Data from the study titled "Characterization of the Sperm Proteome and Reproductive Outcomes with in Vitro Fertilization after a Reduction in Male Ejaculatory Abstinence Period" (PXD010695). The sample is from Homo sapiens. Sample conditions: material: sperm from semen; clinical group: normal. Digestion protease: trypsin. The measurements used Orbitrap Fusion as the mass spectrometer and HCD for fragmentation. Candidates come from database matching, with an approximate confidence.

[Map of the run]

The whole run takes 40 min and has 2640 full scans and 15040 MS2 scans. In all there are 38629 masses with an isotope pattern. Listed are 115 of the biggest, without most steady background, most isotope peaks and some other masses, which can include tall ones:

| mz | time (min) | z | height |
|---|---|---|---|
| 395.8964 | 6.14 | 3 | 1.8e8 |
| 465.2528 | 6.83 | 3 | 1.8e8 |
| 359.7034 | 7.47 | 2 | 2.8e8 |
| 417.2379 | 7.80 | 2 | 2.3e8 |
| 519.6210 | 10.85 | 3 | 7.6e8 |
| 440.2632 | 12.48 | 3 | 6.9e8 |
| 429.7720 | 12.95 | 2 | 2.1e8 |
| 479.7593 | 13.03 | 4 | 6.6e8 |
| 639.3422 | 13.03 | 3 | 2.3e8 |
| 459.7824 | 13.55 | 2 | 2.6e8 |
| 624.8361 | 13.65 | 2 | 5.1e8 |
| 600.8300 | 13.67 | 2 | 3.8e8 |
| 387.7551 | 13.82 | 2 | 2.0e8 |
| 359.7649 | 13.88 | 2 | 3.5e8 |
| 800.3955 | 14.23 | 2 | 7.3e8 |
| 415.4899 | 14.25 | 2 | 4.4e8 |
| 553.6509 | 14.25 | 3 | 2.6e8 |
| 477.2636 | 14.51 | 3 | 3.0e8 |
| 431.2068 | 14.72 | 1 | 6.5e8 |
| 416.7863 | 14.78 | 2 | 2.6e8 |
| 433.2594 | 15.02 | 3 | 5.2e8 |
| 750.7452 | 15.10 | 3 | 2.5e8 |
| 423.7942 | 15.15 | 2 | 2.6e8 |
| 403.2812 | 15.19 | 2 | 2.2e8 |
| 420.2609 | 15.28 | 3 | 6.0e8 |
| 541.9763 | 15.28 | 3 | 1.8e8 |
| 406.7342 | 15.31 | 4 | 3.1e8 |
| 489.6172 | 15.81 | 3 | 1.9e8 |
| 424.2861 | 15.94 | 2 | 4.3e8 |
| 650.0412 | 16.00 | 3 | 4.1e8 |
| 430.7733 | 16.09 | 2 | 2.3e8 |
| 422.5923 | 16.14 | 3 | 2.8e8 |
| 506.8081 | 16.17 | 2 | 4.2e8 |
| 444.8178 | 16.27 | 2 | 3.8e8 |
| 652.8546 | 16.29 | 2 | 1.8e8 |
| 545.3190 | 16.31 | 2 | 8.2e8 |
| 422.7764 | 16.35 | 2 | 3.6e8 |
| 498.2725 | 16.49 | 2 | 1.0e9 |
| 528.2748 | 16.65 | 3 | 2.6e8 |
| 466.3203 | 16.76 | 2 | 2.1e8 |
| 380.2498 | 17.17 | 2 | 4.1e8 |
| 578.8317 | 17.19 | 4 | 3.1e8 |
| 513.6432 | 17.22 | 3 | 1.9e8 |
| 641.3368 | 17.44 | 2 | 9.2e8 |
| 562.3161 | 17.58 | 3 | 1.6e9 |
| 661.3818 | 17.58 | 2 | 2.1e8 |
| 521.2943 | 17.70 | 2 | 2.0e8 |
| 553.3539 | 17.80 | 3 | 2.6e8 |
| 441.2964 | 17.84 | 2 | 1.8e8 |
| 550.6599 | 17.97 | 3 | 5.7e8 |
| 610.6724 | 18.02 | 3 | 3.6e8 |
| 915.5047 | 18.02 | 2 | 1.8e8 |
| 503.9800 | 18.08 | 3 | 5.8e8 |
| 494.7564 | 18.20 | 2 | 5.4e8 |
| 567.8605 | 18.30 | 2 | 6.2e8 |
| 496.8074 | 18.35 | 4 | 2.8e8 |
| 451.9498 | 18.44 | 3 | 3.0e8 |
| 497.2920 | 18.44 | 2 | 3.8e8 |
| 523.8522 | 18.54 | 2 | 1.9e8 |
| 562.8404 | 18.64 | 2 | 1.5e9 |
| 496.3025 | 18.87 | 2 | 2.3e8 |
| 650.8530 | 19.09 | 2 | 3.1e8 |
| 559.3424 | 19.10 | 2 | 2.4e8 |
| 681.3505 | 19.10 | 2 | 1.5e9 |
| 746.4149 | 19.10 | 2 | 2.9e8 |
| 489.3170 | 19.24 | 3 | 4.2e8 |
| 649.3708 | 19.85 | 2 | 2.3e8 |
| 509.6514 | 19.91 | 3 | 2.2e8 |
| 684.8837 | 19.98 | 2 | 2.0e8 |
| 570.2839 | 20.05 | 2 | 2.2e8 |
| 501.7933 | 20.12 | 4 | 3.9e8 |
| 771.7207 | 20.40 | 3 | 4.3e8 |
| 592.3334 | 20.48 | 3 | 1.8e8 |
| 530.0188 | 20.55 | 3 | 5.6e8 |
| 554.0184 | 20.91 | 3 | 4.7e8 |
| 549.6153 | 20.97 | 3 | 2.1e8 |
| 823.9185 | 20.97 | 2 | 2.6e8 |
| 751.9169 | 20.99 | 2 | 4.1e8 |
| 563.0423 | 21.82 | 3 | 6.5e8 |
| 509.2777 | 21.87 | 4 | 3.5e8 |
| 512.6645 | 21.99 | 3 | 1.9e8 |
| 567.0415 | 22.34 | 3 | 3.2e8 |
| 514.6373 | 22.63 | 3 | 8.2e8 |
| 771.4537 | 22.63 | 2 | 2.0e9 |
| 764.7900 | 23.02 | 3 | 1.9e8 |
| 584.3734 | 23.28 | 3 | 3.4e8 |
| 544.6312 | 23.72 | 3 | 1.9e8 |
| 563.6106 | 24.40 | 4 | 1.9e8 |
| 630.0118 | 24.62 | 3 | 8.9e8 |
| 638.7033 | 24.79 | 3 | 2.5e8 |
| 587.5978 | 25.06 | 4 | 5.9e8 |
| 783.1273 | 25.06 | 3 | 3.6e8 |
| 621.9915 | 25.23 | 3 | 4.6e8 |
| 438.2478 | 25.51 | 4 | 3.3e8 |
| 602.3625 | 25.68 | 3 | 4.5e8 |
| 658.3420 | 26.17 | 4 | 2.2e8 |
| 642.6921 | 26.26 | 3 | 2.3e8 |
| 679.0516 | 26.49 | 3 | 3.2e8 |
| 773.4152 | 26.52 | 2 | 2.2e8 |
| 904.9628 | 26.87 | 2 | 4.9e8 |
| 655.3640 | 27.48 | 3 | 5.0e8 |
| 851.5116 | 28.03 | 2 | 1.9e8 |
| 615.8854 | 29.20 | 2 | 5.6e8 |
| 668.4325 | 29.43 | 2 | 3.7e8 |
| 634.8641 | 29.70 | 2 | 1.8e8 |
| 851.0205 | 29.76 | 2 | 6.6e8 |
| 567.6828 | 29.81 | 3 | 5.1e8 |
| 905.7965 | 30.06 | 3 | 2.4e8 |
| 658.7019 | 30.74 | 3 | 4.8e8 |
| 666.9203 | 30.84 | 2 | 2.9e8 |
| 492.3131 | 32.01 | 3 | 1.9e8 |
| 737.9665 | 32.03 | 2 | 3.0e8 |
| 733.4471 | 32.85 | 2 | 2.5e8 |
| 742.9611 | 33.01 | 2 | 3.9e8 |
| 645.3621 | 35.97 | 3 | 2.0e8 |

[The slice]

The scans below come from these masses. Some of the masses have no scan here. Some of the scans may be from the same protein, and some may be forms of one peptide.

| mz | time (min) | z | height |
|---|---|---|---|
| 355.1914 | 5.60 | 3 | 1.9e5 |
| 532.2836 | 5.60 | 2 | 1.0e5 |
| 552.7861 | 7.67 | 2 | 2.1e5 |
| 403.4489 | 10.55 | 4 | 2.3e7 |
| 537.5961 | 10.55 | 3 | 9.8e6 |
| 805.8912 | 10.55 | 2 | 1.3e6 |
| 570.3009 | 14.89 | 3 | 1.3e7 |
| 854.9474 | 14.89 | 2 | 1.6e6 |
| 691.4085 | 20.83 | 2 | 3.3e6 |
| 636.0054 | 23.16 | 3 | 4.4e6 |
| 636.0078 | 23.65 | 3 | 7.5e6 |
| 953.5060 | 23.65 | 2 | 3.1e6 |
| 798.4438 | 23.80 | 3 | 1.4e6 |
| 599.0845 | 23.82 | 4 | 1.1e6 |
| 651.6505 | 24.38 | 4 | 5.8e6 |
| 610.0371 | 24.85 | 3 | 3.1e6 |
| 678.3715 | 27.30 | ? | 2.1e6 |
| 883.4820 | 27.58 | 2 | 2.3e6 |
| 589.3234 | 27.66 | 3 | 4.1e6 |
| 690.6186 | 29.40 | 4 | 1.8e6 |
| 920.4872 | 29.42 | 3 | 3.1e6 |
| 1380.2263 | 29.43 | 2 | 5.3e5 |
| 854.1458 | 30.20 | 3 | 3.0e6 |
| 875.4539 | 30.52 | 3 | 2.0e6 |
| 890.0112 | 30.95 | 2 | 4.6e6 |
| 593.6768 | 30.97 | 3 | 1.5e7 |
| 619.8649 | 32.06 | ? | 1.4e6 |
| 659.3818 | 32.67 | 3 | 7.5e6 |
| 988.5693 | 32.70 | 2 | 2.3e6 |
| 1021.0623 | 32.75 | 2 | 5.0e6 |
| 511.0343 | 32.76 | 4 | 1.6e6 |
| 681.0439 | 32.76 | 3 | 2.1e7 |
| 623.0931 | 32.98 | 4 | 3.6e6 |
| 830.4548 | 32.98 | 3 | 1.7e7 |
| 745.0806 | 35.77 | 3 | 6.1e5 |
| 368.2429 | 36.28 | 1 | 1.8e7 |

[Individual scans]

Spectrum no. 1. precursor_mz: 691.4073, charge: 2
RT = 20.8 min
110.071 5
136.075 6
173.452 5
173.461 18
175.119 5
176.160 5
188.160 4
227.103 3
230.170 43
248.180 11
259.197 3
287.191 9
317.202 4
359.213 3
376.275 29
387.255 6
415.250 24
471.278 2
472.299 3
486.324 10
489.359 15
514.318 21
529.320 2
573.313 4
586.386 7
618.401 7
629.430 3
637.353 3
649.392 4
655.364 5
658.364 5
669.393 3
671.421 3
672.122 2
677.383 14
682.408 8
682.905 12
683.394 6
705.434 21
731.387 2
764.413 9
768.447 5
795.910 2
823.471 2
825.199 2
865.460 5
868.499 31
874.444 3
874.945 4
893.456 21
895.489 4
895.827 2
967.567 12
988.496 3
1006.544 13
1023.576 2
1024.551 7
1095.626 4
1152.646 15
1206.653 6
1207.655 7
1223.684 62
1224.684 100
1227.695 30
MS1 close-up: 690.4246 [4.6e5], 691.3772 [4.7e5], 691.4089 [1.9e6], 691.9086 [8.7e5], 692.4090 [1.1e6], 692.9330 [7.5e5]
Peak labels: 376.275 [y1]; 489.359 [y2]; 618.401 [y3]; 705.434 [y4]; 868.499 [y5]; 967.567 [y6]; 1095.626 [y7]; 287.191 [b1]; 415.250 [b2]; 514.318 [b3]; 677.383 [b4]; 764.413 [b5]; 893.456 [b6]; 1006.544 [b7]; 259.197 [a1]; 387.255 [a2]; 486.324 [a3]; 865.460 [a6]; 682.408 [precursor-18^2]; 136.075 [Y immonium]; 230.170 [cleaved tag]; 682.905 [precursor-18^2+i]
ID: [+229.1629]-GQVYSELK[+229.1629]
How sure: confident
Could also be: n/a
Source protein: DNA dC->dU-editing enzyme APOBEC-3G (APOBEC3G, Q9HC16)

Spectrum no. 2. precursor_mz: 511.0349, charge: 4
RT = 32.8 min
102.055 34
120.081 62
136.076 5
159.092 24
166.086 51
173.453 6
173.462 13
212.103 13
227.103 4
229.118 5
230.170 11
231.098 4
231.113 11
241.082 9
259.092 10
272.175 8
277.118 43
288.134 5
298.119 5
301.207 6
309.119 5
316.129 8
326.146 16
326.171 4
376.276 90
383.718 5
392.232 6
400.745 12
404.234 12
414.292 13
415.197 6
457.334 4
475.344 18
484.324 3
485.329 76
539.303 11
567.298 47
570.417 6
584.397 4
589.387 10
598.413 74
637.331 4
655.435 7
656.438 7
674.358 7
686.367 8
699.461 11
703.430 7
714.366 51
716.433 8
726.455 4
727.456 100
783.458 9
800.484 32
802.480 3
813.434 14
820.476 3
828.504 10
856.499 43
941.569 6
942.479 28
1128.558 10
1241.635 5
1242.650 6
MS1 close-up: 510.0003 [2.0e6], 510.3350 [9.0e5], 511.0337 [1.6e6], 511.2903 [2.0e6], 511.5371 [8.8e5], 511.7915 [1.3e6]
Peak labels: 376.276 [y1]; 475.344 [y2]; 589.387 [y3]; 703.430 [y4]; 800.484 [y5]; 400.745 [y5^2]; 404.234 [b2]; 567.298 [b3]; 714.366 [b4]; 813.434 [b5]; 942.479 [b6]; 1128.558 [b7]; 1241.635 [b8]; 457.334 [y2-18]; 783.458 [y5-17]; 392.232 [y5-17^2]; 539.303 [a3]; 686.367 [a4]; 326.146 [internal PNN]; 415.197 [internal VEW]; 102.055 [E immonium]; 120.081 [F immonium]; 136.076 [Y immonium]; 159.092 [W immonium]; 230.170 [cleaved tag]; 1242.650 [b8+i]
ID: [+229.1629]-SSYFVEWIPNNVK[+229.1629]
How sure: confident
Could also be: n/a
Source protein: Tubulin beta-4B chain (TUBB4B, P68371) (or a close relative)

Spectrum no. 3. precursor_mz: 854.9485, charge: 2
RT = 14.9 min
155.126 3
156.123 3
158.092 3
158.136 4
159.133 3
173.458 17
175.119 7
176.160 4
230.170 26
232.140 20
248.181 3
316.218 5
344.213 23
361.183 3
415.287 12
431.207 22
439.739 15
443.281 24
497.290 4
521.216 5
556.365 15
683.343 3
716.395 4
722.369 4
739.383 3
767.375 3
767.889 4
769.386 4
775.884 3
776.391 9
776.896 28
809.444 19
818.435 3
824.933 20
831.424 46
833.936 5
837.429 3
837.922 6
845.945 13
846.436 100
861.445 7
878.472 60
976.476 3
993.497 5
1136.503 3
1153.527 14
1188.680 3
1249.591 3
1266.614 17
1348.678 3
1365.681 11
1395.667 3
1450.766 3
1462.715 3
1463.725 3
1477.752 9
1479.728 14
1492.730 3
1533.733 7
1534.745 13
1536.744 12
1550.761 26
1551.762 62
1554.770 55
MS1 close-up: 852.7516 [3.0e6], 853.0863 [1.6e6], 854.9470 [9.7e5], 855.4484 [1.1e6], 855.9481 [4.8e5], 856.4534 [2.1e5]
Peak labels: 175.119 [y1]; 232.140 [y2]; 361.183 [y3]; 521.216 [y4]; 878.472 [y5]; 439.739 [y5^2]; 993.497 [y6]; 1153.527 [y7]; 1266.614 [y8]; 1365.681 [y9]; 683.343 [y9^2]; 344.213 [b1]; 443.281 [b2]; 556.365 [b3]; 716.395 [b4]; 831.424 [b5]; 1188.680 [b6]; 1477.752 [b8]; 739.383 [b8^2]; 767.889 [b9^2]; 158.092 [y1-17]; 861.445 [y5-17]; 976.476 [y6-17]; 1136.503 [y7-17]; 1249.591 [y8-17]; 316.218 [a1]; 415.287 [a2]; 845.945 [precursor-18^2]; 846.436 [precursor-17^2]; 230.170 [cleaved tag]
ID: [+229.1629]-NVIC[+57.0215]DK[+229.1629]C[+57.0215]EGR
How sure: confident
Could also be: n/a
Source protein: DnaJ homolog subfamily A member 1 (DNAJA1, P31689)

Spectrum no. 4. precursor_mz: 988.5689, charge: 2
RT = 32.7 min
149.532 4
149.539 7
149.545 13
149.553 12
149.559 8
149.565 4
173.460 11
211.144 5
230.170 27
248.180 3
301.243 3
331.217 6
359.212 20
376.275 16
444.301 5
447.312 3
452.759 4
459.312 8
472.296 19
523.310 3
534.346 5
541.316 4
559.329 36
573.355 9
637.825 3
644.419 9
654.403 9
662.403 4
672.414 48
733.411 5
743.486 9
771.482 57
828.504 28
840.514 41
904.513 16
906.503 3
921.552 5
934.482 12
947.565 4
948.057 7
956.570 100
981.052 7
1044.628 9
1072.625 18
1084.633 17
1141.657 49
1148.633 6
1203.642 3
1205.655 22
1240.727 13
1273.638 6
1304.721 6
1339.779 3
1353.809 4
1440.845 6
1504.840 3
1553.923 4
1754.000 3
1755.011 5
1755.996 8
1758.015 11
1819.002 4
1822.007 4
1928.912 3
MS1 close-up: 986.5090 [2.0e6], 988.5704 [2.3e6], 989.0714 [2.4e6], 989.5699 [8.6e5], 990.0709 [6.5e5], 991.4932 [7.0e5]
Peak labels: 376.275 [y1]; 523.310 [y2]; 904.513 [y6]; 1148.633 [y8]; 1205.655 [y9]; 1304.721 [y10]; 1504.840 [y12]; 359.212 [b1]; 472.296 [b2]; 559.329 [b3]; 672.414 [b4]; 771.482 [b5]; 828.504 [b6]; 1072.625 [b8]; 1339.779 [b11]; 459.312 [y2-64]; 573.355 [y3-64]; 733.411 [y4-17]; 840.514 [y6-64]; 1084.633 [y8-64]; 1141.657 [y9-64]; 1240.727 [y10-64]; 1353.809 [y11-64]; 1440.845 [y12-64]; 1553.923 [y13-64]; 541.316 [b3-18]; 654.403 [b4-18]; 331.217 [a1]; 444.301 [a2]; 644.419 [a4]; 743.486 [a5]; 1044.628 [a8]; 956.570 [precursor-64^2]; 230.170 [cleaved tag]
ID: [+229.1629]-ELSLVGPFPGLNM[+15.9949]K[+229.1629]
How sure: confident
Could also be: n/a
Source protein: Probable serine carboxypeptidase CPVL (CPVL, Q9H3G5)

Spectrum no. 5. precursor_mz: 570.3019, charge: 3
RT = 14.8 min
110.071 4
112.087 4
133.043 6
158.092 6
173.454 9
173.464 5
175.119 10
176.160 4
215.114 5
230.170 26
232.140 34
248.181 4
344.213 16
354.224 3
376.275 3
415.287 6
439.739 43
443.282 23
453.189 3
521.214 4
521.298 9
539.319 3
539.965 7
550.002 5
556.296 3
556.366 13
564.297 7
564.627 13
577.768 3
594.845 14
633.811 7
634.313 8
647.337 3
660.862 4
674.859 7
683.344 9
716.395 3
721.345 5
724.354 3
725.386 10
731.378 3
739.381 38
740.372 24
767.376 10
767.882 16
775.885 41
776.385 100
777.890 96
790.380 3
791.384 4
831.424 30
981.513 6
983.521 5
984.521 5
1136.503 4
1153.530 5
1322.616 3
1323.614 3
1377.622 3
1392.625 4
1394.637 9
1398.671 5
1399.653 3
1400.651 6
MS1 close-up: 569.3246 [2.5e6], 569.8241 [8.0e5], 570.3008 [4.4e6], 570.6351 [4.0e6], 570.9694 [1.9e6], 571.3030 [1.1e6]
The same neutral mass as scan 3, at another charge and at about the same time. The peaks in common include scan 3's b5, b8^2, y1, y2, y4, y5^2, y7 and y9^2.
Peak labels: 175.119 [y1]; 232.140 [y2]; 521.214 [y4]; 439.739 [y5^2]; 1153.530 [y7]; 633.811 [y8^2]; 683.344 [y9^2]; 344.213 [b1]; 443.282 [b2]; 556.366 [b3]; 716.395 [b4]; 831.424 [b5]; 594.845 [b6^2]; 674.859 [b7^2]; 739.381 [b8^2]; 158.092 [y1-17]; 215.114 [y2-17]; 1136.503 [y7-17]; 415.287 [a2]; 564.297 [precursor-18^3]; 564.627 [precursor-17^3]; 647.337 [internal K[+229.1629]C[+57.0215]E]; 112.087 [R-17 immonium]; 133.043 [C(cam) immonium]; 230.170 [cleaved tag]; 634.313 [y8^2+i]
ID: [+229.1629]-NVIC[+57.0215]DK[+229.1629]C[+57.0215]EGR
How sure: confident
Could also be: n/a
Source protein: DnaJ homolog subfamily A member 1 (DNAJA1, P31689)

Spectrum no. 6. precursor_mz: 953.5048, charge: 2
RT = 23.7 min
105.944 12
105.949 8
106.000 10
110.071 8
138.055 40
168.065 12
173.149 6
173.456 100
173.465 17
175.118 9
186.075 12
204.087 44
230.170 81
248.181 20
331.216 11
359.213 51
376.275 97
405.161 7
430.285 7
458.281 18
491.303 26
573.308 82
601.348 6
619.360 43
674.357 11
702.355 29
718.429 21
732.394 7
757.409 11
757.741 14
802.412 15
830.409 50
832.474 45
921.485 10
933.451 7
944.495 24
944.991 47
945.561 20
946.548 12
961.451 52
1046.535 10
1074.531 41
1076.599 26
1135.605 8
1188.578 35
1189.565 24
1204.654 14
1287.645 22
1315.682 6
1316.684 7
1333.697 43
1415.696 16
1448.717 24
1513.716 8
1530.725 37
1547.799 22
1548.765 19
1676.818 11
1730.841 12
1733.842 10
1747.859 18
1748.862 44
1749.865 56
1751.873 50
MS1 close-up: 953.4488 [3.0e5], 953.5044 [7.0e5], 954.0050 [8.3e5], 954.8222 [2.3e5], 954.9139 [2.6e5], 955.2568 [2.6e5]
Peak labels: 376.275 [y1]; 491.303 [y2]; 619.360 [y3]; 718.429 [y4]; 832.474 [y5]; 945.561 [y6]; 1076.599 [y7]; 1204.654 [y8]; 1333.697 [y9]; 1448.717 [y10]; 1547.799 [y11]; 359.213 [b1]; 458.281 [b2]; 573.308 [b3]; 702.355 [b4]; 830.409 [b5]; 961.451 [b6]; 1074.531 [b7]; 1188.578 [b8]; 1287.645 [b9]; 1415.696 [b10]; 1530.725 [b11]; 601.348 [y3-18]; 1315.682 [y9-18]; 1513.716 [b11-17]; 331.216 [a1]; 430.285 [a2]; 674.357 [a4]; 802.412 [a5]; 933.451 [a6]; 1046.535 [a7]; 944.495 [precursor-18^2]; 944.991 [precursor-17^2]; 230.170 [cleaved tag]; 1316.684 [y9-18+i]
ID: [+229.1629]-EVDEQMLNVQN[+0.9840]K[+229.1629]
How sure: confident
Could also be: n/a
Source protein: Tubulin beta-4B chain (TUBB4B, P68371) (or a close relative)

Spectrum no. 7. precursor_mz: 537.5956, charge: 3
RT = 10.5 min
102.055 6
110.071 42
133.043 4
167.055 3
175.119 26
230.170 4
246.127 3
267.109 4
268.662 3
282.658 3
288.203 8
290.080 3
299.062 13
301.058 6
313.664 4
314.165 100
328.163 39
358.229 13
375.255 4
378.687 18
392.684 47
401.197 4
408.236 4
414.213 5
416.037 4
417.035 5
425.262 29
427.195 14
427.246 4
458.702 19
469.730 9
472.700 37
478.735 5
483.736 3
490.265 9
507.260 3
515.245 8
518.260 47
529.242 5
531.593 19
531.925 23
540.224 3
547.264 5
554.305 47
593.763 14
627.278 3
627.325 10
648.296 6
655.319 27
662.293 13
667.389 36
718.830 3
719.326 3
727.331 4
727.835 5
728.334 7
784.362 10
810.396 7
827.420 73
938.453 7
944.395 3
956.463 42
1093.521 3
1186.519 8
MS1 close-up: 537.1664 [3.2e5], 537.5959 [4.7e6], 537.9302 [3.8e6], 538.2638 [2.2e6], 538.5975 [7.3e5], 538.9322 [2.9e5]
Peak labels: 175.119 [y1]; 288.203 [y2]; 425.262 [y3]; 554.305 [y4]; 667.389 [y5]; 827.420 [y6]; 414.213 [y6^2]; 956.463 [y7]; 478.735 [y7^2]; 1093.521 [y8]; 547.264 [y8^2]; 627.278 [y9^2]; 358.229 [b1]; 518.260 [b2]; 655.319 [b3]; 328.163 [b3^2]; 784.362 [b4]; 392.684 [b4^2]; 944.395 [b5]; 472.700 [b5^2]; 529.242 [b6^2]; 1186.519 [b7]; 593.763 [b7^2]; 662.293 [b8^2]; 718.830 [b9^2]; 408.236 [y3-17]; 810.396 [y6-17]; 938.453 [y7-18]; 469.730 [y7-18^2]; 490.265 [a2]; 627.325 [a3]; 531.593 [precursor-18^3]; 531.925 [precursor-17^3]; 267.109 [internal HE]; 290.080 [internal EC[+57.0215]]; 540.224 [internal HEC[+57.0215]I]; 102.055 [E immonium]; 110.071 [H immonium]; 133.043 [C(cam) immonium]; 230.170 [cleaved tag]; 719.326 [b9^2+i]
ID: [+229.1629]-QC[+57.0215]HEC[+57.0215]IEHIR
How sure: confident
Could also be: n/a
Source protein: Probable serine carboxypeptidase CPVL (CPVL, Q9H3G5)

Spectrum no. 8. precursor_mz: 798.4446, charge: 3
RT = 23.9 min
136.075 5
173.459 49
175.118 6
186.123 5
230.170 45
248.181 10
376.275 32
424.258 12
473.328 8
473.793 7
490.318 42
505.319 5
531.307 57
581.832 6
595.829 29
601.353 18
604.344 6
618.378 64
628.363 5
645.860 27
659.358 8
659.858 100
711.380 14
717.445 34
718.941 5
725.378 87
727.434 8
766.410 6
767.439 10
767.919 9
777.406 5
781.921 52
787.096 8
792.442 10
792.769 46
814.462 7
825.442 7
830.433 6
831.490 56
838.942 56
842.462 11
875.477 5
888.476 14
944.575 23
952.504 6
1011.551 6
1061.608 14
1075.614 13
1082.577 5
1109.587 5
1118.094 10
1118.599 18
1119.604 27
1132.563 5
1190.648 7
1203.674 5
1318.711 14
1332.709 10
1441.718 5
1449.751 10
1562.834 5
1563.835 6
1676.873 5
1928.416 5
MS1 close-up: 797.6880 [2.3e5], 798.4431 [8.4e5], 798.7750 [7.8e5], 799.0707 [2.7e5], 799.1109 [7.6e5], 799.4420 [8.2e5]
Peak labels: 376.275 [y1]; 490.318 [y2]; 618.378 [y3]; 717.445 [y4]; 831.490 [y5]; 944.575 [y6]; 1075.614 [y7]; 1203.674 [y8]; 1332.709 [y9]; 424.258 [b3^2]; 473.793 [b4^2]; 1061.608 [b5]; 531.307 [b5^2]; 1190.648 [b6]; 595.829 [b6^2]; 1318.711 [b7]; 659.858 [b7^2]; 1449.751 [b8]; 725.378 [b8^2]; 1562.834 [b9]; 781.921 [b9^2]; 1676.873 [b10]; 838.942 [b10^2]; 888.476 [b11^2]; 952.504 [b12^2]; 601.353 [y3-17]; 814.462 [y5-17]; 830.433 [b10-17^2]; 792.442 [precursor-18^3]; 792.769 [precursor-17^3]; 230.170 [cleaved tag]; 1563.835 [b9+i]
ID: [+229.1629]-MK[+229.1629]EVDEQMLNVQNK[+229.1629]
How sure: confident
Could also be: n/a
Source protein: Tubulin beta-4B chain (TUBB4B, P68371) (or a close relative)

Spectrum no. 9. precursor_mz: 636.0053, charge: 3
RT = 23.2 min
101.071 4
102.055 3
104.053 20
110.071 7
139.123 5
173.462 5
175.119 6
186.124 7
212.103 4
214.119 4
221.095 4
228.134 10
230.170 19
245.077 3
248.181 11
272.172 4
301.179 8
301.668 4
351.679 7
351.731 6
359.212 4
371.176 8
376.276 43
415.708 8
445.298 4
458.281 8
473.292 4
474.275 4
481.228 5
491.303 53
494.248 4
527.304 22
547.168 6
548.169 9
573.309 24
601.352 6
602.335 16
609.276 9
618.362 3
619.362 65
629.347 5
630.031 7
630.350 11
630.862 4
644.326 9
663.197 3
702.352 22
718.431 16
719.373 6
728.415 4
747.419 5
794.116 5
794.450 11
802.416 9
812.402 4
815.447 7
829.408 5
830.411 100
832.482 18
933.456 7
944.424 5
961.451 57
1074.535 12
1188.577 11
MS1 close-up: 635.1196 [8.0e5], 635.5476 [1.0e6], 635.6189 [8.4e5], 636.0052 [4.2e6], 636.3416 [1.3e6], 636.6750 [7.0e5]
The same neutral mass as scan 6, in a different charge state. Shared peaks include scan 6's b5, b6, b7, b8, y1, y2, y3 and y4.
Peak labels: 376.276 [y1]; 491.303 [y2]; 619.362 [y3]; 718.431 [y4]; 359.212 [b1]; 458.281 [b2]; 573.309 [b3]; 702.352 [b4]; 830.411 [b5]; 961.451 [b6]; 1074.535 [b7]; 1188.577 [b8]; 473.292 [y2-18]; 474.275 [y2-17]; 601.352 [y3-18]; 602.335 [y3-17]; 301.668 [y3-17^2]; 815.447 [y5-17]; 812.402 [b5-18]; 944.424 [b6-17]; 802.416 [a5]; 933.456 [a6]; 186.124 [internal NV-28]; 214.119 [internal NV]; 228.134 [internal LN]; 245.077 [internal DE]; 101.071 [Q immonium]; 102.055 [E immonium]; 104.053 [M immonium]; 230.170 [cleaved tag]
ID: [+229.1629]-EVDEQMLNVQN[+0.9840]K[+229.1629]
How sure: confident
Could also be: n/a
Source protein: Tubulin beta-4B chain (TUBB4B, P68371) (or a close relative)

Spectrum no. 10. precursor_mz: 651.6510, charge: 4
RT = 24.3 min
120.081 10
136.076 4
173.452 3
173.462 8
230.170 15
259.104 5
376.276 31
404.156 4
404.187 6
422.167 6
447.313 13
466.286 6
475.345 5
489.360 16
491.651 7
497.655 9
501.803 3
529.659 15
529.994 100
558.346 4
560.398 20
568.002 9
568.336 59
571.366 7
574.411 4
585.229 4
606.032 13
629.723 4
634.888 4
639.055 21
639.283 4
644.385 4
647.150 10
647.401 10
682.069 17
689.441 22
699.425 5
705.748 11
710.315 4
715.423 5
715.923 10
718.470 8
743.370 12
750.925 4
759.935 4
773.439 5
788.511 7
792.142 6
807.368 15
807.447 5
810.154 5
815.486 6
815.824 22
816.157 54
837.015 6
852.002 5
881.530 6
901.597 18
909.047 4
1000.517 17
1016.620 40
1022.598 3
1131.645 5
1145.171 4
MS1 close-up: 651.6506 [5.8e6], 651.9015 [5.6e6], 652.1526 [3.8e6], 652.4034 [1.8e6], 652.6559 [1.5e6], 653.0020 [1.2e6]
Peak labels: 376.276 [y1]; 489.360 [y2]; 560.398 [y3]; 689.441 [y4]; 788.511 [y5]; 901.597 [y6]; 1016.620 [y7]; 1131.645 [y8]; 837.015 [y11^2]; 466.286 [b4^2]; 501.803 [b5^2]; 558.346 [b6^2]; 491.651 [b7^3]; 529.994 [b8^3]; 852.002 [b9^2]; 568.336 [b9^3]; 606.032 [b10^3]; 639.055 [b11^3]; 1022.598 [b12^2]; 682.069 [b12^3]; 705.748 [b13^3]; 647.150 [precursor-18^4]; 647.401 [precursor-17^4]; 230.170 [cleaved tag]
ID: [+229.1629]-SK[+229.1629]QEALK[+229.1629]N[+0.9840]DLVEALK[+229.1629]
How sure: confident
Could also be: n/a
Source protein: F-actin-capping protein subunit beta (CAPZB, P47756)

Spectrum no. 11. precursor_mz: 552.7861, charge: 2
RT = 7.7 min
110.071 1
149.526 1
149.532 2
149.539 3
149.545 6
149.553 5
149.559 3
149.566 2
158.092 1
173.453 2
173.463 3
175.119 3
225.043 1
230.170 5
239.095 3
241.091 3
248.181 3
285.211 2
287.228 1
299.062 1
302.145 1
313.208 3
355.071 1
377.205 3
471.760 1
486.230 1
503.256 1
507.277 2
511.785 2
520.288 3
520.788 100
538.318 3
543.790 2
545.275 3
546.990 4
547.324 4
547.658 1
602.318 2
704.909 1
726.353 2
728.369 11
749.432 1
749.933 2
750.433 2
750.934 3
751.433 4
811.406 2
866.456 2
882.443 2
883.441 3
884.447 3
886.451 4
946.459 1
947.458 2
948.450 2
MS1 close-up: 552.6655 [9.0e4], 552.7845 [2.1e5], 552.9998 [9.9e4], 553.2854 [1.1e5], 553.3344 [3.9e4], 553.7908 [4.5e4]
Peak labels: 175.119 [y1]; 503.256 [y5]; 728.369 [y7]; 377.205 [b1]; 602.318 [b3]; 158.092 [y1-17]; 302.145 [y3-17]; 486.230 [y5-17]; 538.318 [b3-64]; 866.456 [b7-64]; 520.788 [precursor-64^2]; 230.170 [cleaved tag]
ID: [+229.1629]-M[+15.9949]PQPSSGR
How sure: probable
Could also be: n/a
Source protein: Isoform 2 of NADH dehydrogenase [ubiquinone] flavoprotein 3, mitochondrial (NDUFV3, P56181-2) (or a close relative)

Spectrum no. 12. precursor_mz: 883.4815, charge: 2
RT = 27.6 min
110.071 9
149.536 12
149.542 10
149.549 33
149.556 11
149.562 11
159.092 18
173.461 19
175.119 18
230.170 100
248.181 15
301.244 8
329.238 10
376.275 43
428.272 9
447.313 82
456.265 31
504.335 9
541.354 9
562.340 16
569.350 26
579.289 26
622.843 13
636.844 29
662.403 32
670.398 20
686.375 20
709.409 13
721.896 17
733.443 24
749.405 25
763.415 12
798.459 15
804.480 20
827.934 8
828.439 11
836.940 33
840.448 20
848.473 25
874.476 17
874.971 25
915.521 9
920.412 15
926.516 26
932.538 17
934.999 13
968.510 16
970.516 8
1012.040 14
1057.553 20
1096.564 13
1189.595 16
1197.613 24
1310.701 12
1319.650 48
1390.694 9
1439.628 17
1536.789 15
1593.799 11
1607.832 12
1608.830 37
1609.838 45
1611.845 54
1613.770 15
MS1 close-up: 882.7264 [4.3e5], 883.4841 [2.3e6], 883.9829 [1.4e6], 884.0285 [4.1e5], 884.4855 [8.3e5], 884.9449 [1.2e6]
Peak labels: 376.275 [y1]; 447.313 [y2]; 562.340 [y3]; 709.409 [y4]; 840.448 [y5]; 968.510 [y6]; 1096.564 [y7]; 1197.613 [y8]; 1310.701 [y9]; 456.265 [b2]; 569.350 [b3]; 670.398 [b4]; 798.459 [b5]; 926.516 [b6]; 1057.553 [b7]; 1319.650 [b9]; 1390.694 [b10]; 428.272 [a2]; 541.354 [a3]; 874.476 [precursor-18^2]; 874.971 [precursor-17^2]; 230.170 [cleaved tag]
ID: [+229.1629]-PELTQQMFDAK[+229.1629]
How sure: confident
Could also be: n/a
Source protein: Tubulin beta-4B chain (TUBB4B, P68371) (or a close relative)

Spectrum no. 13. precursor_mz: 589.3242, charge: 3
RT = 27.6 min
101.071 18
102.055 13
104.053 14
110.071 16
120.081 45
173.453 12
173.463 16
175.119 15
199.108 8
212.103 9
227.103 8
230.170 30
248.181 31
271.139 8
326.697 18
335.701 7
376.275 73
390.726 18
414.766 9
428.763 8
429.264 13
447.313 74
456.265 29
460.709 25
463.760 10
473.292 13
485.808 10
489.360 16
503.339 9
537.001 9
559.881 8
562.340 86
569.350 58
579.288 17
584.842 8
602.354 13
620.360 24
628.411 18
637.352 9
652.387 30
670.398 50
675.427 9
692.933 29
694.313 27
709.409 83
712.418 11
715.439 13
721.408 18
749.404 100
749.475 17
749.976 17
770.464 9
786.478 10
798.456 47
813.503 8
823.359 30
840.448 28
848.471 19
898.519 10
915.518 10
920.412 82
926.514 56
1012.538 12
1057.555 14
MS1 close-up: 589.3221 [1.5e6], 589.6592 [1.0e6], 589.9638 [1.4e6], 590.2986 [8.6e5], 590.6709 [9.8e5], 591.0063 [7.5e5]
The same neutral mass as scan 12, in a different charge state and at about the same time. Recurring here: that scan's b5, b6, b7, y1, y2, y3, y4 and y5.
Peak labels: 376.275 [y1]; 447.313 [y2]; 562.340 [y3]; 709.409 [y4]; 840.448 [y5]; 456.265 [b2]; 569.350 [b3]; 670.398 [b4]; 798.456 [b5]; 926.514 [b6]; 1057.555 [b7]; 652.387 [b4-18]; 770.464 [a5]; 898.519 [a6]; 101.071 [Q immonium]; 102.055 [E immonium]; 104.053 [M immonium]; 120.081 [F immonium]; 230.170 [cleaved tag]
ID: [+229.1629]-PELTQQMFDAK[+229.1629]
How sure: confident
Could also be: n/a
Source protein: Tubulin beta-4B chain (TUBB4B, P68371) (or a close relative)

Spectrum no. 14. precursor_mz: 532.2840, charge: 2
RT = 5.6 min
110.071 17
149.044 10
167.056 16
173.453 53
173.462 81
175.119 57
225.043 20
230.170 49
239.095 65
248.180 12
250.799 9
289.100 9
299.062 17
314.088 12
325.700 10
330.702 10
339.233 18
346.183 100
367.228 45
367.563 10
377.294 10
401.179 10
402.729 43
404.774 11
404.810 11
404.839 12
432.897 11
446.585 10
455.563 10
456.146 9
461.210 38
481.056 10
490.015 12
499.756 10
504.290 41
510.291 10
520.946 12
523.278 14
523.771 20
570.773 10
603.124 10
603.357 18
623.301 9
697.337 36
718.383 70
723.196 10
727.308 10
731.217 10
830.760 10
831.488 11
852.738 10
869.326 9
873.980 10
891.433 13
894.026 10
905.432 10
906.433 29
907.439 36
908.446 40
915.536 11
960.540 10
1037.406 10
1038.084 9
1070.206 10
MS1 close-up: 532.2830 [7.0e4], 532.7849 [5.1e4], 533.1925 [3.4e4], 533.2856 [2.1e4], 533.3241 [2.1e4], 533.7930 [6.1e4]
Peak labels: 175.119 [y1]; 346.183 [y3]; 461.210 [y4]; 697.337 [y6]; 367.228 [b1]; 504.290 [b2]; 603.357 [b3]; 718.383 [b4]; 339.233 [a1]; 523.278 [precursor-18^2]; 523.771 [precursor-17^2]; 110.071 [H immonium]; 230.170 [cleaved tag]
ID: [+229.1629]-HHVN[+0.9840]GNR
How sure: probable
Could also be: n/a
Source protein: Mitochondrial peptide methionine sulfoxide reductase (MSRA, Q9UJ68)

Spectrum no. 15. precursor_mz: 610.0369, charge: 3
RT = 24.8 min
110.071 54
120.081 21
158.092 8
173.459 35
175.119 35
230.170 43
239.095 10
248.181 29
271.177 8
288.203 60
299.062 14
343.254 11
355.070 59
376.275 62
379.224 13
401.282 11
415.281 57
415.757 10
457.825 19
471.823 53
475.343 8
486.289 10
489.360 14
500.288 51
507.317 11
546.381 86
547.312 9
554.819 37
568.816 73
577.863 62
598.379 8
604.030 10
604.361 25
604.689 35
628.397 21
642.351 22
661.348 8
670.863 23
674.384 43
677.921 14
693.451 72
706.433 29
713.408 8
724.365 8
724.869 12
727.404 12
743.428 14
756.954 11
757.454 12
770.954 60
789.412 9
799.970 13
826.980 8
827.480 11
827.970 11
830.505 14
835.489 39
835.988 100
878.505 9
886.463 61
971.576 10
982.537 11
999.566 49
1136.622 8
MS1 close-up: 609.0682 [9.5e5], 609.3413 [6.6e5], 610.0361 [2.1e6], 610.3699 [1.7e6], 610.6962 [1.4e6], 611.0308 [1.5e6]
Peak labels: 175.119 [y1]; 288.203 [y2]; 674.384 [y6]; 789.412 [y7]; 886.463 [y8]; 743.428 [y11^2]; 343.254 [b1]; 415.281 [b3^2]; 471.823 [b4^2]; 577.863 [b6^2]; 677.921 [b8^2]; 706.433 [b9^2]; 770.954 [b10^2]; 158.092 [y1-17]; 271.177 [y2-17]; 604.030 [precursor-18^3]; 604.361 [precursor-17^3]; 230.170 [cleaved tag]
ID: [+229.1629]-LK[+229.1629]ELPDTVGELR
How sure: confident
Could also be: n/a
Source protein: E3 ubiquitin-protein ligase LRSAM1 (LRSAM1, Q6UWE0)

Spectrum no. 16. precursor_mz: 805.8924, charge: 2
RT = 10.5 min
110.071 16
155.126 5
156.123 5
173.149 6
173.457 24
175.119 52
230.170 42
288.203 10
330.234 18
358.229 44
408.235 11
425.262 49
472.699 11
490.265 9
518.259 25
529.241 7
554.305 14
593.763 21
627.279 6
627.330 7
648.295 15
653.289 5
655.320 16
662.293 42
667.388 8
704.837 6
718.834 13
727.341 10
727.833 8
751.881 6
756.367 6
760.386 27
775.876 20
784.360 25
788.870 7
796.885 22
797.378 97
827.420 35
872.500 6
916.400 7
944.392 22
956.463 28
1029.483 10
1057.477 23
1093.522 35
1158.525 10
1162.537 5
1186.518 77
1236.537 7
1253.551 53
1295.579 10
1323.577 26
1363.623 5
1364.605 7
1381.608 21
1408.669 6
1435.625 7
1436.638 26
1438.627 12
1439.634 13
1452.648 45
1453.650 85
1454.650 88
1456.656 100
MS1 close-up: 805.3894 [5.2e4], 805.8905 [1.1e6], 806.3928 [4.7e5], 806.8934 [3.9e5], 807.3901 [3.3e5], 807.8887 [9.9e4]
Same neutral mass as scan 7, in a different charge state and at about the same time. Shared peaks include scan 7's y2, y3, y4, y5, y6, y7, y8 and y9^2.
Peak labels: 175.119 [y1]; 288.203 [y2]; 425.262 [y3]; 554.305 [y4]; 667.388 [y5]; 827.420 [y6]; 956.463 [y7]; 1093.522 [y8]; 1253.551 [y9]; 627.279 [y9^2]; 358.229 [b1]; 518.259 [b2]; 655.320 [b3]; 784.360 [b4]; 944.392 [b5]; 472.699 [b5^2]; 1057.477 [b6]; 529.241 [b6^2]; 1186.518 [b7]; 593.763 [b7^2]; 1323.577 [b8]; 662.293 [b8^2]; 718.834 [b9^2]; 408.235 [y3-17]; 653.289 [b8-18^2]; 330.234 [a1]; 490.265 [a2]; 627.330 [a3]; 756.367 [a4]; 916.400 [a5]; 1029.483 [a6]; 1158.525 [a7]; 1295.579 [a8]; 796.885 [precursor-18^2]; 797.378 [precursor-17^2]; 110.071 [H immonium]; 230.170 [cleaved tag]
ID: [+229.1629]-QC[+57.0215]HEC[+57.0215]IEHIR
How sure: confident
Could also be: n/a
Source protein: Probable serine carboxypeptidase CPVL (CPVL, Q9H3G5)

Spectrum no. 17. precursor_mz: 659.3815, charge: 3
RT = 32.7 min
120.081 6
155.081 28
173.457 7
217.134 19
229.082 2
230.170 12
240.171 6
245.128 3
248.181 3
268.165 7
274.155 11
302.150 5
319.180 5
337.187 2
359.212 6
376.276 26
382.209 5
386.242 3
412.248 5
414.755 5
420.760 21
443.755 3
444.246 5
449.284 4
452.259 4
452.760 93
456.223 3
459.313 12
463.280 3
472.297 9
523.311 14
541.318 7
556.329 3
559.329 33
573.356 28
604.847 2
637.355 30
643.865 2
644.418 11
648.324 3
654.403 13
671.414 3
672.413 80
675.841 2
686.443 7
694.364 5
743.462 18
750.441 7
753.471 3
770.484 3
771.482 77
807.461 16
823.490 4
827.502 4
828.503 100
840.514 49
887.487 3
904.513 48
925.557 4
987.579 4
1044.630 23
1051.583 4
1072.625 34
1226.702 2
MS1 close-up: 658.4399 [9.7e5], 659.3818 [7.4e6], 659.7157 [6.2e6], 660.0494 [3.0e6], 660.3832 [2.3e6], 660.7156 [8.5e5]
Same neutral mass as scan 4, at another charge and at about the same time. Recurring here: that scan's b3, b4, b5, b6, b8, y1, y2 and y6.
Peak labels: 376.276 [y1]; 523.311 [y2]; 637.355 [y3]; 319.180 [y3^2]; 750.441 [y4]; 807.461 [y5]; 904.513 [y6]; 452.760 [y6^2]; 1051.583 [y7]; 359.212 [b1]; 472.297 [b2]; 559.329 [b3]; 672.413 [b4]; 771.482 [b5]; 828.503 [b6]; 925.557 [b7]; 1072.625 [b8]; 1226.702 [b10]; 459.313 [y2-64]; 573.356 [y3-64]; 686.443 [y4-64]; 743.462 [y5-64]; 840.514 [y6-64]; 887.487 [y6-17]; 420.760 [y6-64^2]; 444.246 [y6-17^2]; 987.579 [y7-64]; 541.318 [b3-18]; 654.403 [b4-18]; 753.471 [b5-18]; 644.418 [a4]; 1044.630 [a8]; 155.081 [internal GP]; 217.134 [internal PF-28]; 245.128 [internal PF]; 268.165 [internal PGL]; 302.150 [internal GPF]; 382.209 [internal PGLN]; 120.081 [F immonium]; 230.170 [cleaved tag]
ID: [+229.1629]-ELSLVGPFPGLNM[+15.9949]K[+229.1629]
How sure: confident
Could also be: n/a
Source protein: Probable serine carboxypeptidase CPVL (CPVL, Q9H3G5)

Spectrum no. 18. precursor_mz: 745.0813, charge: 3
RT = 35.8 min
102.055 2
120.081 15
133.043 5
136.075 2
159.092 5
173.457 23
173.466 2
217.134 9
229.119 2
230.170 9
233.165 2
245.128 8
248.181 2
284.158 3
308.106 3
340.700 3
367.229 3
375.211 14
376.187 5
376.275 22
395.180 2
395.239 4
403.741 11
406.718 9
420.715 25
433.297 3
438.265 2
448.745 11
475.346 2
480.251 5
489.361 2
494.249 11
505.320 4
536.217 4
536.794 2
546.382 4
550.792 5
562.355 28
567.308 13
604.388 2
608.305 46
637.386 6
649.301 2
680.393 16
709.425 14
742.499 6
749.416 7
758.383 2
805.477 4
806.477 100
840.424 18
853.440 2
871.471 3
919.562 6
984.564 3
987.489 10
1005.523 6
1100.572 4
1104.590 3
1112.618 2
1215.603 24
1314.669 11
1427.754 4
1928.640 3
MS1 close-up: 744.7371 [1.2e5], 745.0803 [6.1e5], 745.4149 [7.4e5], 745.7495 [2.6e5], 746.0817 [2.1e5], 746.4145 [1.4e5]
Peak labels: 376.275 [y1]; 562.355 [y2]; 709.425 [y3]; 806.477 [y4]; 403.741 [y4^2]; 919.562 [y5]; 367.229 [b1]; 438.265 [b2]; 567.308 [b3]; 284.158 [b3^2]; 680.393 [b4]; 340.700 [b4^2]; 840.424 [b5]; 420.715 [b5^2]; 987.489 [b6]; 494.249 [b6^2]; 1100.572 [b7]; 550.792 [b7^2]; 1215.603 [b8]; 608.305 [b8^2]; 1314.669 [b9]; 1427.754 [b10]; 217.134 [internal PF-28]; 229.119 [internal LD]; 245.128 [internal PF]; 308.106 [internal C[+57.0215]F]; 376.187 [internal FLD]; 536.217 [internal C[+57.0215]FLD]; 102.055 [E immonium]; 120.081 [F immonium]; 133.043 [C(cam) immonium]; 159.092 [W immonium]; 230.170 [cleaved tag]
ID: [+229.1629]-HAELC[+57.0215]FLDVIPFWK[+229.1629]
How sure: confident
Could also be: n/a
Source protein: DNA dC->dU-editing enzyme APOBEC-3G (APOBEC3G, Q9HC16)

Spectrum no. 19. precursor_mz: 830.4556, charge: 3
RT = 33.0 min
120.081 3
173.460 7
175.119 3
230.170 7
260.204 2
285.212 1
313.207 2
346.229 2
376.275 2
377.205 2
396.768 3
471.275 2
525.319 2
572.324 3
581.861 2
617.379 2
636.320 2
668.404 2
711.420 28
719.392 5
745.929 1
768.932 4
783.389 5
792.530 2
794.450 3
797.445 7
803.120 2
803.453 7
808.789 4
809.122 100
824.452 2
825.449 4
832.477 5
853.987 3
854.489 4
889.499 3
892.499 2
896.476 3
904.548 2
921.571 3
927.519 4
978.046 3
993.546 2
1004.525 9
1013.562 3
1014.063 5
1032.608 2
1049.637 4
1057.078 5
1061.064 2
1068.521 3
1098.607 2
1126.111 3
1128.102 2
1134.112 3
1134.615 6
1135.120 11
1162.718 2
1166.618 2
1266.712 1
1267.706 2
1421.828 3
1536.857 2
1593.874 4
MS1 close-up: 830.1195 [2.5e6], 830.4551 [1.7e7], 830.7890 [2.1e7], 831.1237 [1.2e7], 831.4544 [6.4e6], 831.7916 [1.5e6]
Peak labels: 175.119 [y1]; 792.530 [y4]; 396.768 [y4^2]; 921.571 [y5]; 1049.637 [y6]; 525.319 [y6^2]; 1162.718 [y7]; 581.861 [y7^2]; 617.379 [y8^2]; 1421.828 [y10]; 711.420 [y10^2]; 1536.857 [y11]; 768.932 [y11^2]; 1593.874 [y12]; 797.445 [y12^2]; 853.987 [y13^2]; 927.519 [y14^2]; 978.046 [y15^2]; 1013.562 [y16^2]; 1057.078 [y17^2]; 377.205 [b1]; 636.320 [b4]; 783.389 [b5]; 896.476 [b6]; 1068.521 [b8]; 904.548 [y5-17]; 1032.608 [y6-17]; 471.275 [b3-64]; 572.324 [b4-64]; 719.392 [b5-64]; 832.477 [b6-64]; 889.499 [b7-64]; 1004.525 [b8-64]; 809.122 [precursor-64^3]; 824.452 [precursor-18^3]; 120.081 [F immonium]; 230.170 [cleaved tag]; 854.489 [y13^2+i]; 1014.063 [y16^2+i]
ID: [+229.1629]-M[+15.9949]SATFIGN[+0.9840]STAIQELFK[+229.1629]R
How sure: confident
Could also be: n/a
Source protein: Tubulin beta-4B chain (TUBB4B, P68371) (or a close relative)

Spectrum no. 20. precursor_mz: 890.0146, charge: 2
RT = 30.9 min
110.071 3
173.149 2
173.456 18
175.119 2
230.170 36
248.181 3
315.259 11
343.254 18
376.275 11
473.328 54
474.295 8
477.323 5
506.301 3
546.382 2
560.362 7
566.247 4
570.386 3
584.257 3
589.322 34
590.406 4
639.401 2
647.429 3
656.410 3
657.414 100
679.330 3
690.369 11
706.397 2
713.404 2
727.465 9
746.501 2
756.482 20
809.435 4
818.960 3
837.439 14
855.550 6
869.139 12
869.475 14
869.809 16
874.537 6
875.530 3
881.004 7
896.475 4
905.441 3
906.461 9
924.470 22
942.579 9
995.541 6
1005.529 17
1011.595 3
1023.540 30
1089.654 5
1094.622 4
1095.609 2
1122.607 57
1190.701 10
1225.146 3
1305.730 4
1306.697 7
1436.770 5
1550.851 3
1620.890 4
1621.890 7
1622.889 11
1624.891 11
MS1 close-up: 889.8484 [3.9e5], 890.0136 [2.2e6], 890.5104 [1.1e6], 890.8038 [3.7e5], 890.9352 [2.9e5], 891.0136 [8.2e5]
Peak labels: 376.275 [y1]; 473.328 [y2]; 560.362 [y3]; 657.414 [y4]; 756.482 [y5]; 855.550 [y6]; 942.579 [y7]; 1089.654 [y8]; 1190.701 [y9]; 1305.730 [y10]; 1436.770 [y11]; 343.254 [b1]; 474.295 [b2]; 589.322 [b3]; 690.369 [b4]; 837.439 [b5]; 924.470 [b6]; 1023.540 [b7]; 1122.607 [b8]; 1306.697 [b10]; 639.401 [y4-18]; 906.461 [b6-18]; 1005.529 [b7-18]; 315.259 [a1]; 896.475 [a6]; 995.541 [a7]; 881.004 [precursor-18^2]; 230.170 [cleaved tag]
ID: [+229.1629]-IMN[+0.9840]TFSVVPSPK[+229.1629]
How sure: confident
Could also be: n/a
Source protein: Tubulin beta-4B chain (TUBB4B, P68371) (or a close relative)

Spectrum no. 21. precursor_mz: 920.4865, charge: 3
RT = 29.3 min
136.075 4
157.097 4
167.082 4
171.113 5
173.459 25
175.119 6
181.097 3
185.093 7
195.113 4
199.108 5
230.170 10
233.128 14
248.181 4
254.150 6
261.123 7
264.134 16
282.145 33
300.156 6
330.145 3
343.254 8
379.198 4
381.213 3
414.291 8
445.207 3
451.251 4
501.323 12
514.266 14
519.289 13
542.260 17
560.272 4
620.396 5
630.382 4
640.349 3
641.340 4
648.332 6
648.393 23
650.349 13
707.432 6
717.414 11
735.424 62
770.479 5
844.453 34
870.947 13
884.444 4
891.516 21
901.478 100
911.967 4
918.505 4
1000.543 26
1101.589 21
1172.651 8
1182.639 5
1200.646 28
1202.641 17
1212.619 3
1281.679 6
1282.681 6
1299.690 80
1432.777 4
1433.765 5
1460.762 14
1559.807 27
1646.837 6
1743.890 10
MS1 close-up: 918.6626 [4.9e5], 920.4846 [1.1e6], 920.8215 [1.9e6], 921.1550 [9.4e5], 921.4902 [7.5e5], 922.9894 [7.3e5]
Peak labels: 175.119 [y1]; 519.289 [y5]; 648.332 [y6]; 844.453 [y8]; 901.478 [y9]; 1000.543 [y10]; 1101.589 [y11]; 1202.641 [y12]; 1299.690 [y13]; 650.349 [y13^2]; 1559.807 [y15]; 1646.837 [y16]; 1743.890 [y17]; 343.254 [b1]; 414.291 [b2]; 501.323 [b3]; 648.393 [b4]; 735.424 [b5]; 1200.646 [b10]; 1460.762 [b12]; 884.444 [y9-17]; 1281.679 [y13-18]; 641.340 [y13-18^2]; 911.967 [y18-18^2]; 630.382 [b4-18]; 717.414 [b5-18]; 1182.639 [b10-18]; 620.396 [a4]; 707.432 [a5]; 1172.651 [a10]; 1432.777 [a12]; 157.097 [internal VG]; 167.082 [internal SP-18]; 171.113 [internal GL]; 181.097 [internal PT-18]; 185.093 [internal SP]; 195.113 [internal PP]; 199.108 [internal PT]; 233.128 [internal PY-28]; 254.150 [internal VGP]; 261.123 [internal PY]; 264.134 [internal PSP-18]; 282.145 [internal PSP]; 300.156 [internal PTT]; 379.198 [internal PSPP]; 445.207 [internal PSPY]; 542.260 [internal PPSPY]; 560.272 [internal PYPTT]; 136.075 [Y immonium]; 230.170 [cleaved tag]; 1282.681 [y13-18+i]
ID: [+229.1629]-LASFSPSPPSPYPTTVGPVESSGLR
How sure: confident
Could also be: n/a
Source protein: Transmembrane protein 209 (TMEM209, Q96SK2)

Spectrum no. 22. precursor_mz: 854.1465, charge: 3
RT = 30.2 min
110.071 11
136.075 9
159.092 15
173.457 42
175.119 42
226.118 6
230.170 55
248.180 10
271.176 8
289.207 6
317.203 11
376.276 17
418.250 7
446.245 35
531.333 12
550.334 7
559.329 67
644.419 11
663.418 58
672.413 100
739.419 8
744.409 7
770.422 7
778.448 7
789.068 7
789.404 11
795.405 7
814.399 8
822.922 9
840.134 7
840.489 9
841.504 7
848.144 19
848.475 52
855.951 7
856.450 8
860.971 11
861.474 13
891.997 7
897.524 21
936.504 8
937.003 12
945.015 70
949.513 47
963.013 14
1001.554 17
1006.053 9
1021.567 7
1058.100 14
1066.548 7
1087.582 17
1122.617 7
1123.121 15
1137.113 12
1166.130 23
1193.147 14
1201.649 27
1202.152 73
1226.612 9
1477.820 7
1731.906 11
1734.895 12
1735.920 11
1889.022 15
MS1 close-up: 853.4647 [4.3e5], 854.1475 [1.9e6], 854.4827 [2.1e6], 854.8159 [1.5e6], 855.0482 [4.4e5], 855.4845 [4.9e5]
Peak labels: 175.119 [y1]; 550.334 [y4]; 663.418 [y5]; 778.448 [y6]; 1477.820 [y10]; 739.419 [y10^2]; 860.971 [y12^2]; 1889.022 [y14]; 945.015 [y14^2]; 1001.554 [y15^2]; 1058.100 [y16^2]; 1122.617 [y17^2]; 317.203 [b1]; 446.245 [b2]; 559.329 [b3]; 672.413 [b4]; 897.524 [b7]; 891.997 [b12^2]; 949.513 [b13^2]; 1006.053 [b14^2]; 1087.582 [b15^2]; 1137.113 [b16^2]; 271.176 [y2-17]; 936.504 [y14-17^2]; 289.207 [a1]; 418.250 [a2]; 531.333 [a3]; 644.419 [a4]; 848.144 [precursor-18^3]; 848.475 [precursor-17^3]; 226.118 [internal PAG]; 136.075 [Y immonium]; 159.092 [W immonium]; 230.170 [cleaved tag]; 861.474 [y12^2+i]; 937.003 [y14-17^2+i]; 1123.121 [y17^2+i]
ID: [+229.1629]-SELLPAGWNNNK[+229.1629]DLYVLR
How sure: confident
Could also be: n/a
Source protein: Proteasome inhibitor PI31 subunit (PSMF1, Q92530)

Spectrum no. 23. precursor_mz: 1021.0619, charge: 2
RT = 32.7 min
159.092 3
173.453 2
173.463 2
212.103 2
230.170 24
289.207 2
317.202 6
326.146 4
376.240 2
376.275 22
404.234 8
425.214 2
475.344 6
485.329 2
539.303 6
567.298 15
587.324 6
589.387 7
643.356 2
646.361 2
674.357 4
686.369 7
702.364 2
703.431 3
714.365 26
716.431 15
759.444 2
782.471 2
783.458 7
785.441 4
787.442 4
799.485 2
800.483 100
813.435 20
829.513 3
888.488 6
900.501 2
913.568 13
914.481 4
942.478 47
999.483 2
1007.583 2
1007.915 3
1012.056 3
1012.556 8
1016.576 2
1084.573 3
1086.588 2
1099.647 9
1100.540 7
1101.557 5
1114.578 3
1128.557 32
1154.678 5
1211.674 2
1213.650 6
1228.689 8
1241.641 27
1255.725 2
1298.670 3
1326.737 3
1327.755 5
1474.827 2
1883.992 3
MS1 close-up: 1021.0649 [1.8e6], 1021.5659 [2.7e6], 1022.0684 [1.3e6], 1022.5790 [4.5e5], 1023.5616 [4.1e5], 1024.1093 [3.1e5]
The same neutral mass as scan 2, in a different charge state and at about the same time. The peaks in common include that scan's b6, b7, b8, y1, y2, y3, y4 and y5.
Peak labels: 376.275 [y1]; 475.344 [y2]; 589.387 [y3]; 703.431 [y4]; 800.483 [y5]; 913.568 [y6]; 1099.647 [y7]; 1228.689 [y8]; 1327.755 [y9]; 1474.827 [y10]; 317.202 [b1]; 404.234 [b2]; 567.298 [b3]; 714.365 [b4]; 813.435 [b5]; 942.478 [b6]; 1128.557 [b7]; 1241.641 [b8]; 783.458 [y5-17]; 289.207 [a1]; 376.240 [a2]; 539.303 [a3]; 686.369 [a4]; 785.441 [a5]; 914.481 [a6]; 1213.650 [a8]; 1012.056 [precursor-18^2]; 1012.556 [precursor-17^2]; 212.103 [internal PN]; 326.146 [internal PNN]; 425.214 [internal PNNV]; 159.092 [W immonium]; 230.170 [cleaved tag]
ID: [+229.1629]-SSYFVEWIPNNVK[+229.1629]
How sure: confident
Could also be: n/a
Source protein: Tubulin beta-4B chain (TUBB4B, P68371) (or a close relative)

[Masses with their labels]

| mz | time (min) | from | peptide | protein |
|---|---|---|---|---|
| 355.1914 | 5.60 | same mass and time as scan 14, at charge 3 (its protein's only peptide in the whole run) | [+229.1629]-HHVN[+0.9840]GNR | MSRA (rests on one peptide) |
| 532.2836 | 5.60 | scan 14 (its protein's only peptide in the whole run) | [+229.1629]-HHVN[+0.9840]GNR | MSRA (rests on one peptide) |
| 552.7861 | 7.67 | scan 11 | [+229.1629]-M[+15.9949]PQPSSGR | NDUFV3 (or a close relative) |
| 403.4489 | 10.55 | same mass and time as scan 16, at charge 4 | [+229.1629]-QC[+57.0215]HEC[+57.0215]IEHIR | CPVL |
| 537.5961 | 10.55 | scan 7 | [+229.1629]-QC[+57.0215]HEC[+57.0215]IEHIR | CPVL |
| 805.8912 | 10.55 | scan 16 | [+229.1629]-QC[+57.0215]HEC[+57.0215]IEHIR | CPVL |
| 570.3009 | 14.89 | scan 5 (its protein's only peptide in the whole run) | [+229.1629]-NVIC[+57.0215]DK[+229.1629]C[+57.0215]EGR | DNAJA1 (rests on one peptide) |
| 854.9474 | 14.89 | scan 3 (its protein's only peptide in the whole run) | [+229.1629]-NVIC[+57.0215]DK[+229.1629]C[+57.0215]EGR | DNAJA1 (rests on one peptide) |
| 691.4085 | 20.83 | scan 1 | [+229.1629]-GQVYSELK[+229.1629] | APOBEC3G |
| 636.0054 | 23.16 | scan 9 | [+229.1629]-EVDEQMLNVQN[+0.9840]K[+229.1629] | TUBB4B (or a close relative) |
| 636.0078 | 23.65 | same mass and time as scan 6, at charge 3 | [+229.1629]-EVDEQMLNVQN[+0.9840]K[+229.1629] | TUBB4B (or a close relative) |
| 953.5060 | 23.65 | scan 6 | [+229.1629]-EVDEQMLNVQN[+0.9840]K[+229.1629] | TUBB4B (or a close relative) |
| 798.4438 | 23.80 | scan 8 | [+229.1629]-MK[+229.1629]EVDEQMLNVQNK[+229.1629] | TUBB4B (or a close relative) |
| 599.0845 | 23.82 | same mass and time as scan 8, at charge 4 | [+229.1629]-MK[+229.1629]EVDEQMLNVQNK[+229.1629] | TUBB4B (or a close relative) |
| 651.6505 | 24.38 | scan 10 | [+229.1629]-SK[+229.1629]QEALK[+229.1629]N[+0.9840]DLVEALK[+229.1629] | CAPZB |
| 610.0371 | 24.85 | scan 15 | [+229.1629]-LK[+229.1629]ELPDTVGELR | LRSAM1 |
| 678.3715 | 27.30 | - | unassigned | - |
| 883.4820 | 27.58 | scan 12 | [+229.1629]-PELTQQMFDAK[+229.1629] | TUBB4B (or a close relative) |
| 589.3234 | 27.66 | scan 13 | [+229.1629]-PELTQQMFDAK[+229.1629] | TUBB4B (or a close relative) |
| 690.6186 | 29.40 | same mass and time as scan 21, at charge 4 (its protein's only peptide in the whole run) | [+229.1629]-LASFSPSPPSPYPTTVGPVESSGLR | TMEM209 (rests on one peptide) |
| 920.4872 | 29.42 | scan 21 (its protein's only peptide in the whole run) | [+229.1629]-LASFSPSPPSPYPTTVGPVESSGLR | TMEM209 (rests on one peptide) |
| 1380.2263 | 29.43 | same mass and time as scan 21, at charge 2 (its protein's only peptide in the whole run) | [+229.1629]-LASFSPSPPSPYPTTVGPVESSGLR | TMEM209 (rests on one peptide) |
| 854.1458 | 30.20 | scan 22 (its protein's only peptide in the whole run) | [+229.1629]-SELLPAGWNNNK[+229.1629]DLYVLR | PSMF1 (rests on one peptide) |
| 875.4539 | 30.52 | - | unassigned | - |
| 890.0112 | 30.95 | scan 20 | [+229.1629]-IMN[+0.9840]TFSVVPSPK[+229.1629] | TUBB4B (or a close relative) |
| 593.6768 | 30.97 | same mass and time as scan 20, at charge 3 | [+229.1629]-IMN[+0.9840]TFSVVPSPK[+229.1629] | TUBB4B (or a close relative) |
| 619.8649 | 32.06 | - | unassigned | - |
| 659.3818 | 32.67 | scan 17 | [+229.1629]-ELSLVGPFPGLNM[+15.9949]K[+229.1629] | CPVL |
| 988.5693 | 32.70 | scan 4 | [+229.1629]-ELSLVGPFPGLNM[+15.9949]K[+229.1629] | CPVL |
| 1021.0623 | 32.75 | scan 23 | [+229.1629]-SSYFVEWIPNNVK[+229.1629] | TUBB4B (or a close relative) |
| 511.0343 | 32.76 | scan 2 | [+229.1629]-SSYFVEWIPNNVK[+229.1629] | TUBB4B (or a close relative) |
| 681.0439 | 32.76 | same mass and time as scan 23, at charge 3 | [+229.1629]-SSYFVEWIPNNVK[+229.1629] | TUBB4B (or a close relative) |
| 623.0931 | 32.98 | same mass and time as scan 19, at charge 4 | [+229.1629]-M[+15.9949]SATFIGN[+0.9840]STAIQELFK[+229.1629]R | TUBB4B (or a close relative) |
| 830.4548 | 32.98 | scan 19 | [+229.1629]-M[+15.9949]SATFIGN[+0.9840]STAIQELFK[+229.1629]R | TUBB4B (or a close relative) |
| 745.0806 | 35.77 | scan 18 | [+229.1629]-HAELC[+57.0215]FLDVIPFWK[+229.1629] | APOBEC3G |
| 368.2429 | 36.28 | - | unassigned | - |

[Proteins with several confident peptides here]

- Scans 1 and 18: 2 peptides of DNA dC->dU-editing enzyme APOBEC-3G (APOBEC3G, Q9HC16). These scans cover residues 56-63 and 257-270 of its 384 residues.
- Scans 2, 6, 8, 9, 12, 13, 19, 20 and 23: 6 peptides of Tubulin beta-4B chain (TUBB4B, P68371). These scans cover residues 163-174, 287-297, 323-336, 338-350 and 363-380 of its 445 residues. Each could also come from a close relative.
- Scans 4, 7, 16 and 17: 2 peptides of Probable serine carboxypeptidase CPVL (CPVL, Q9H3G5). These scans cover residues 59-72 and 270-279 of its 476 residues.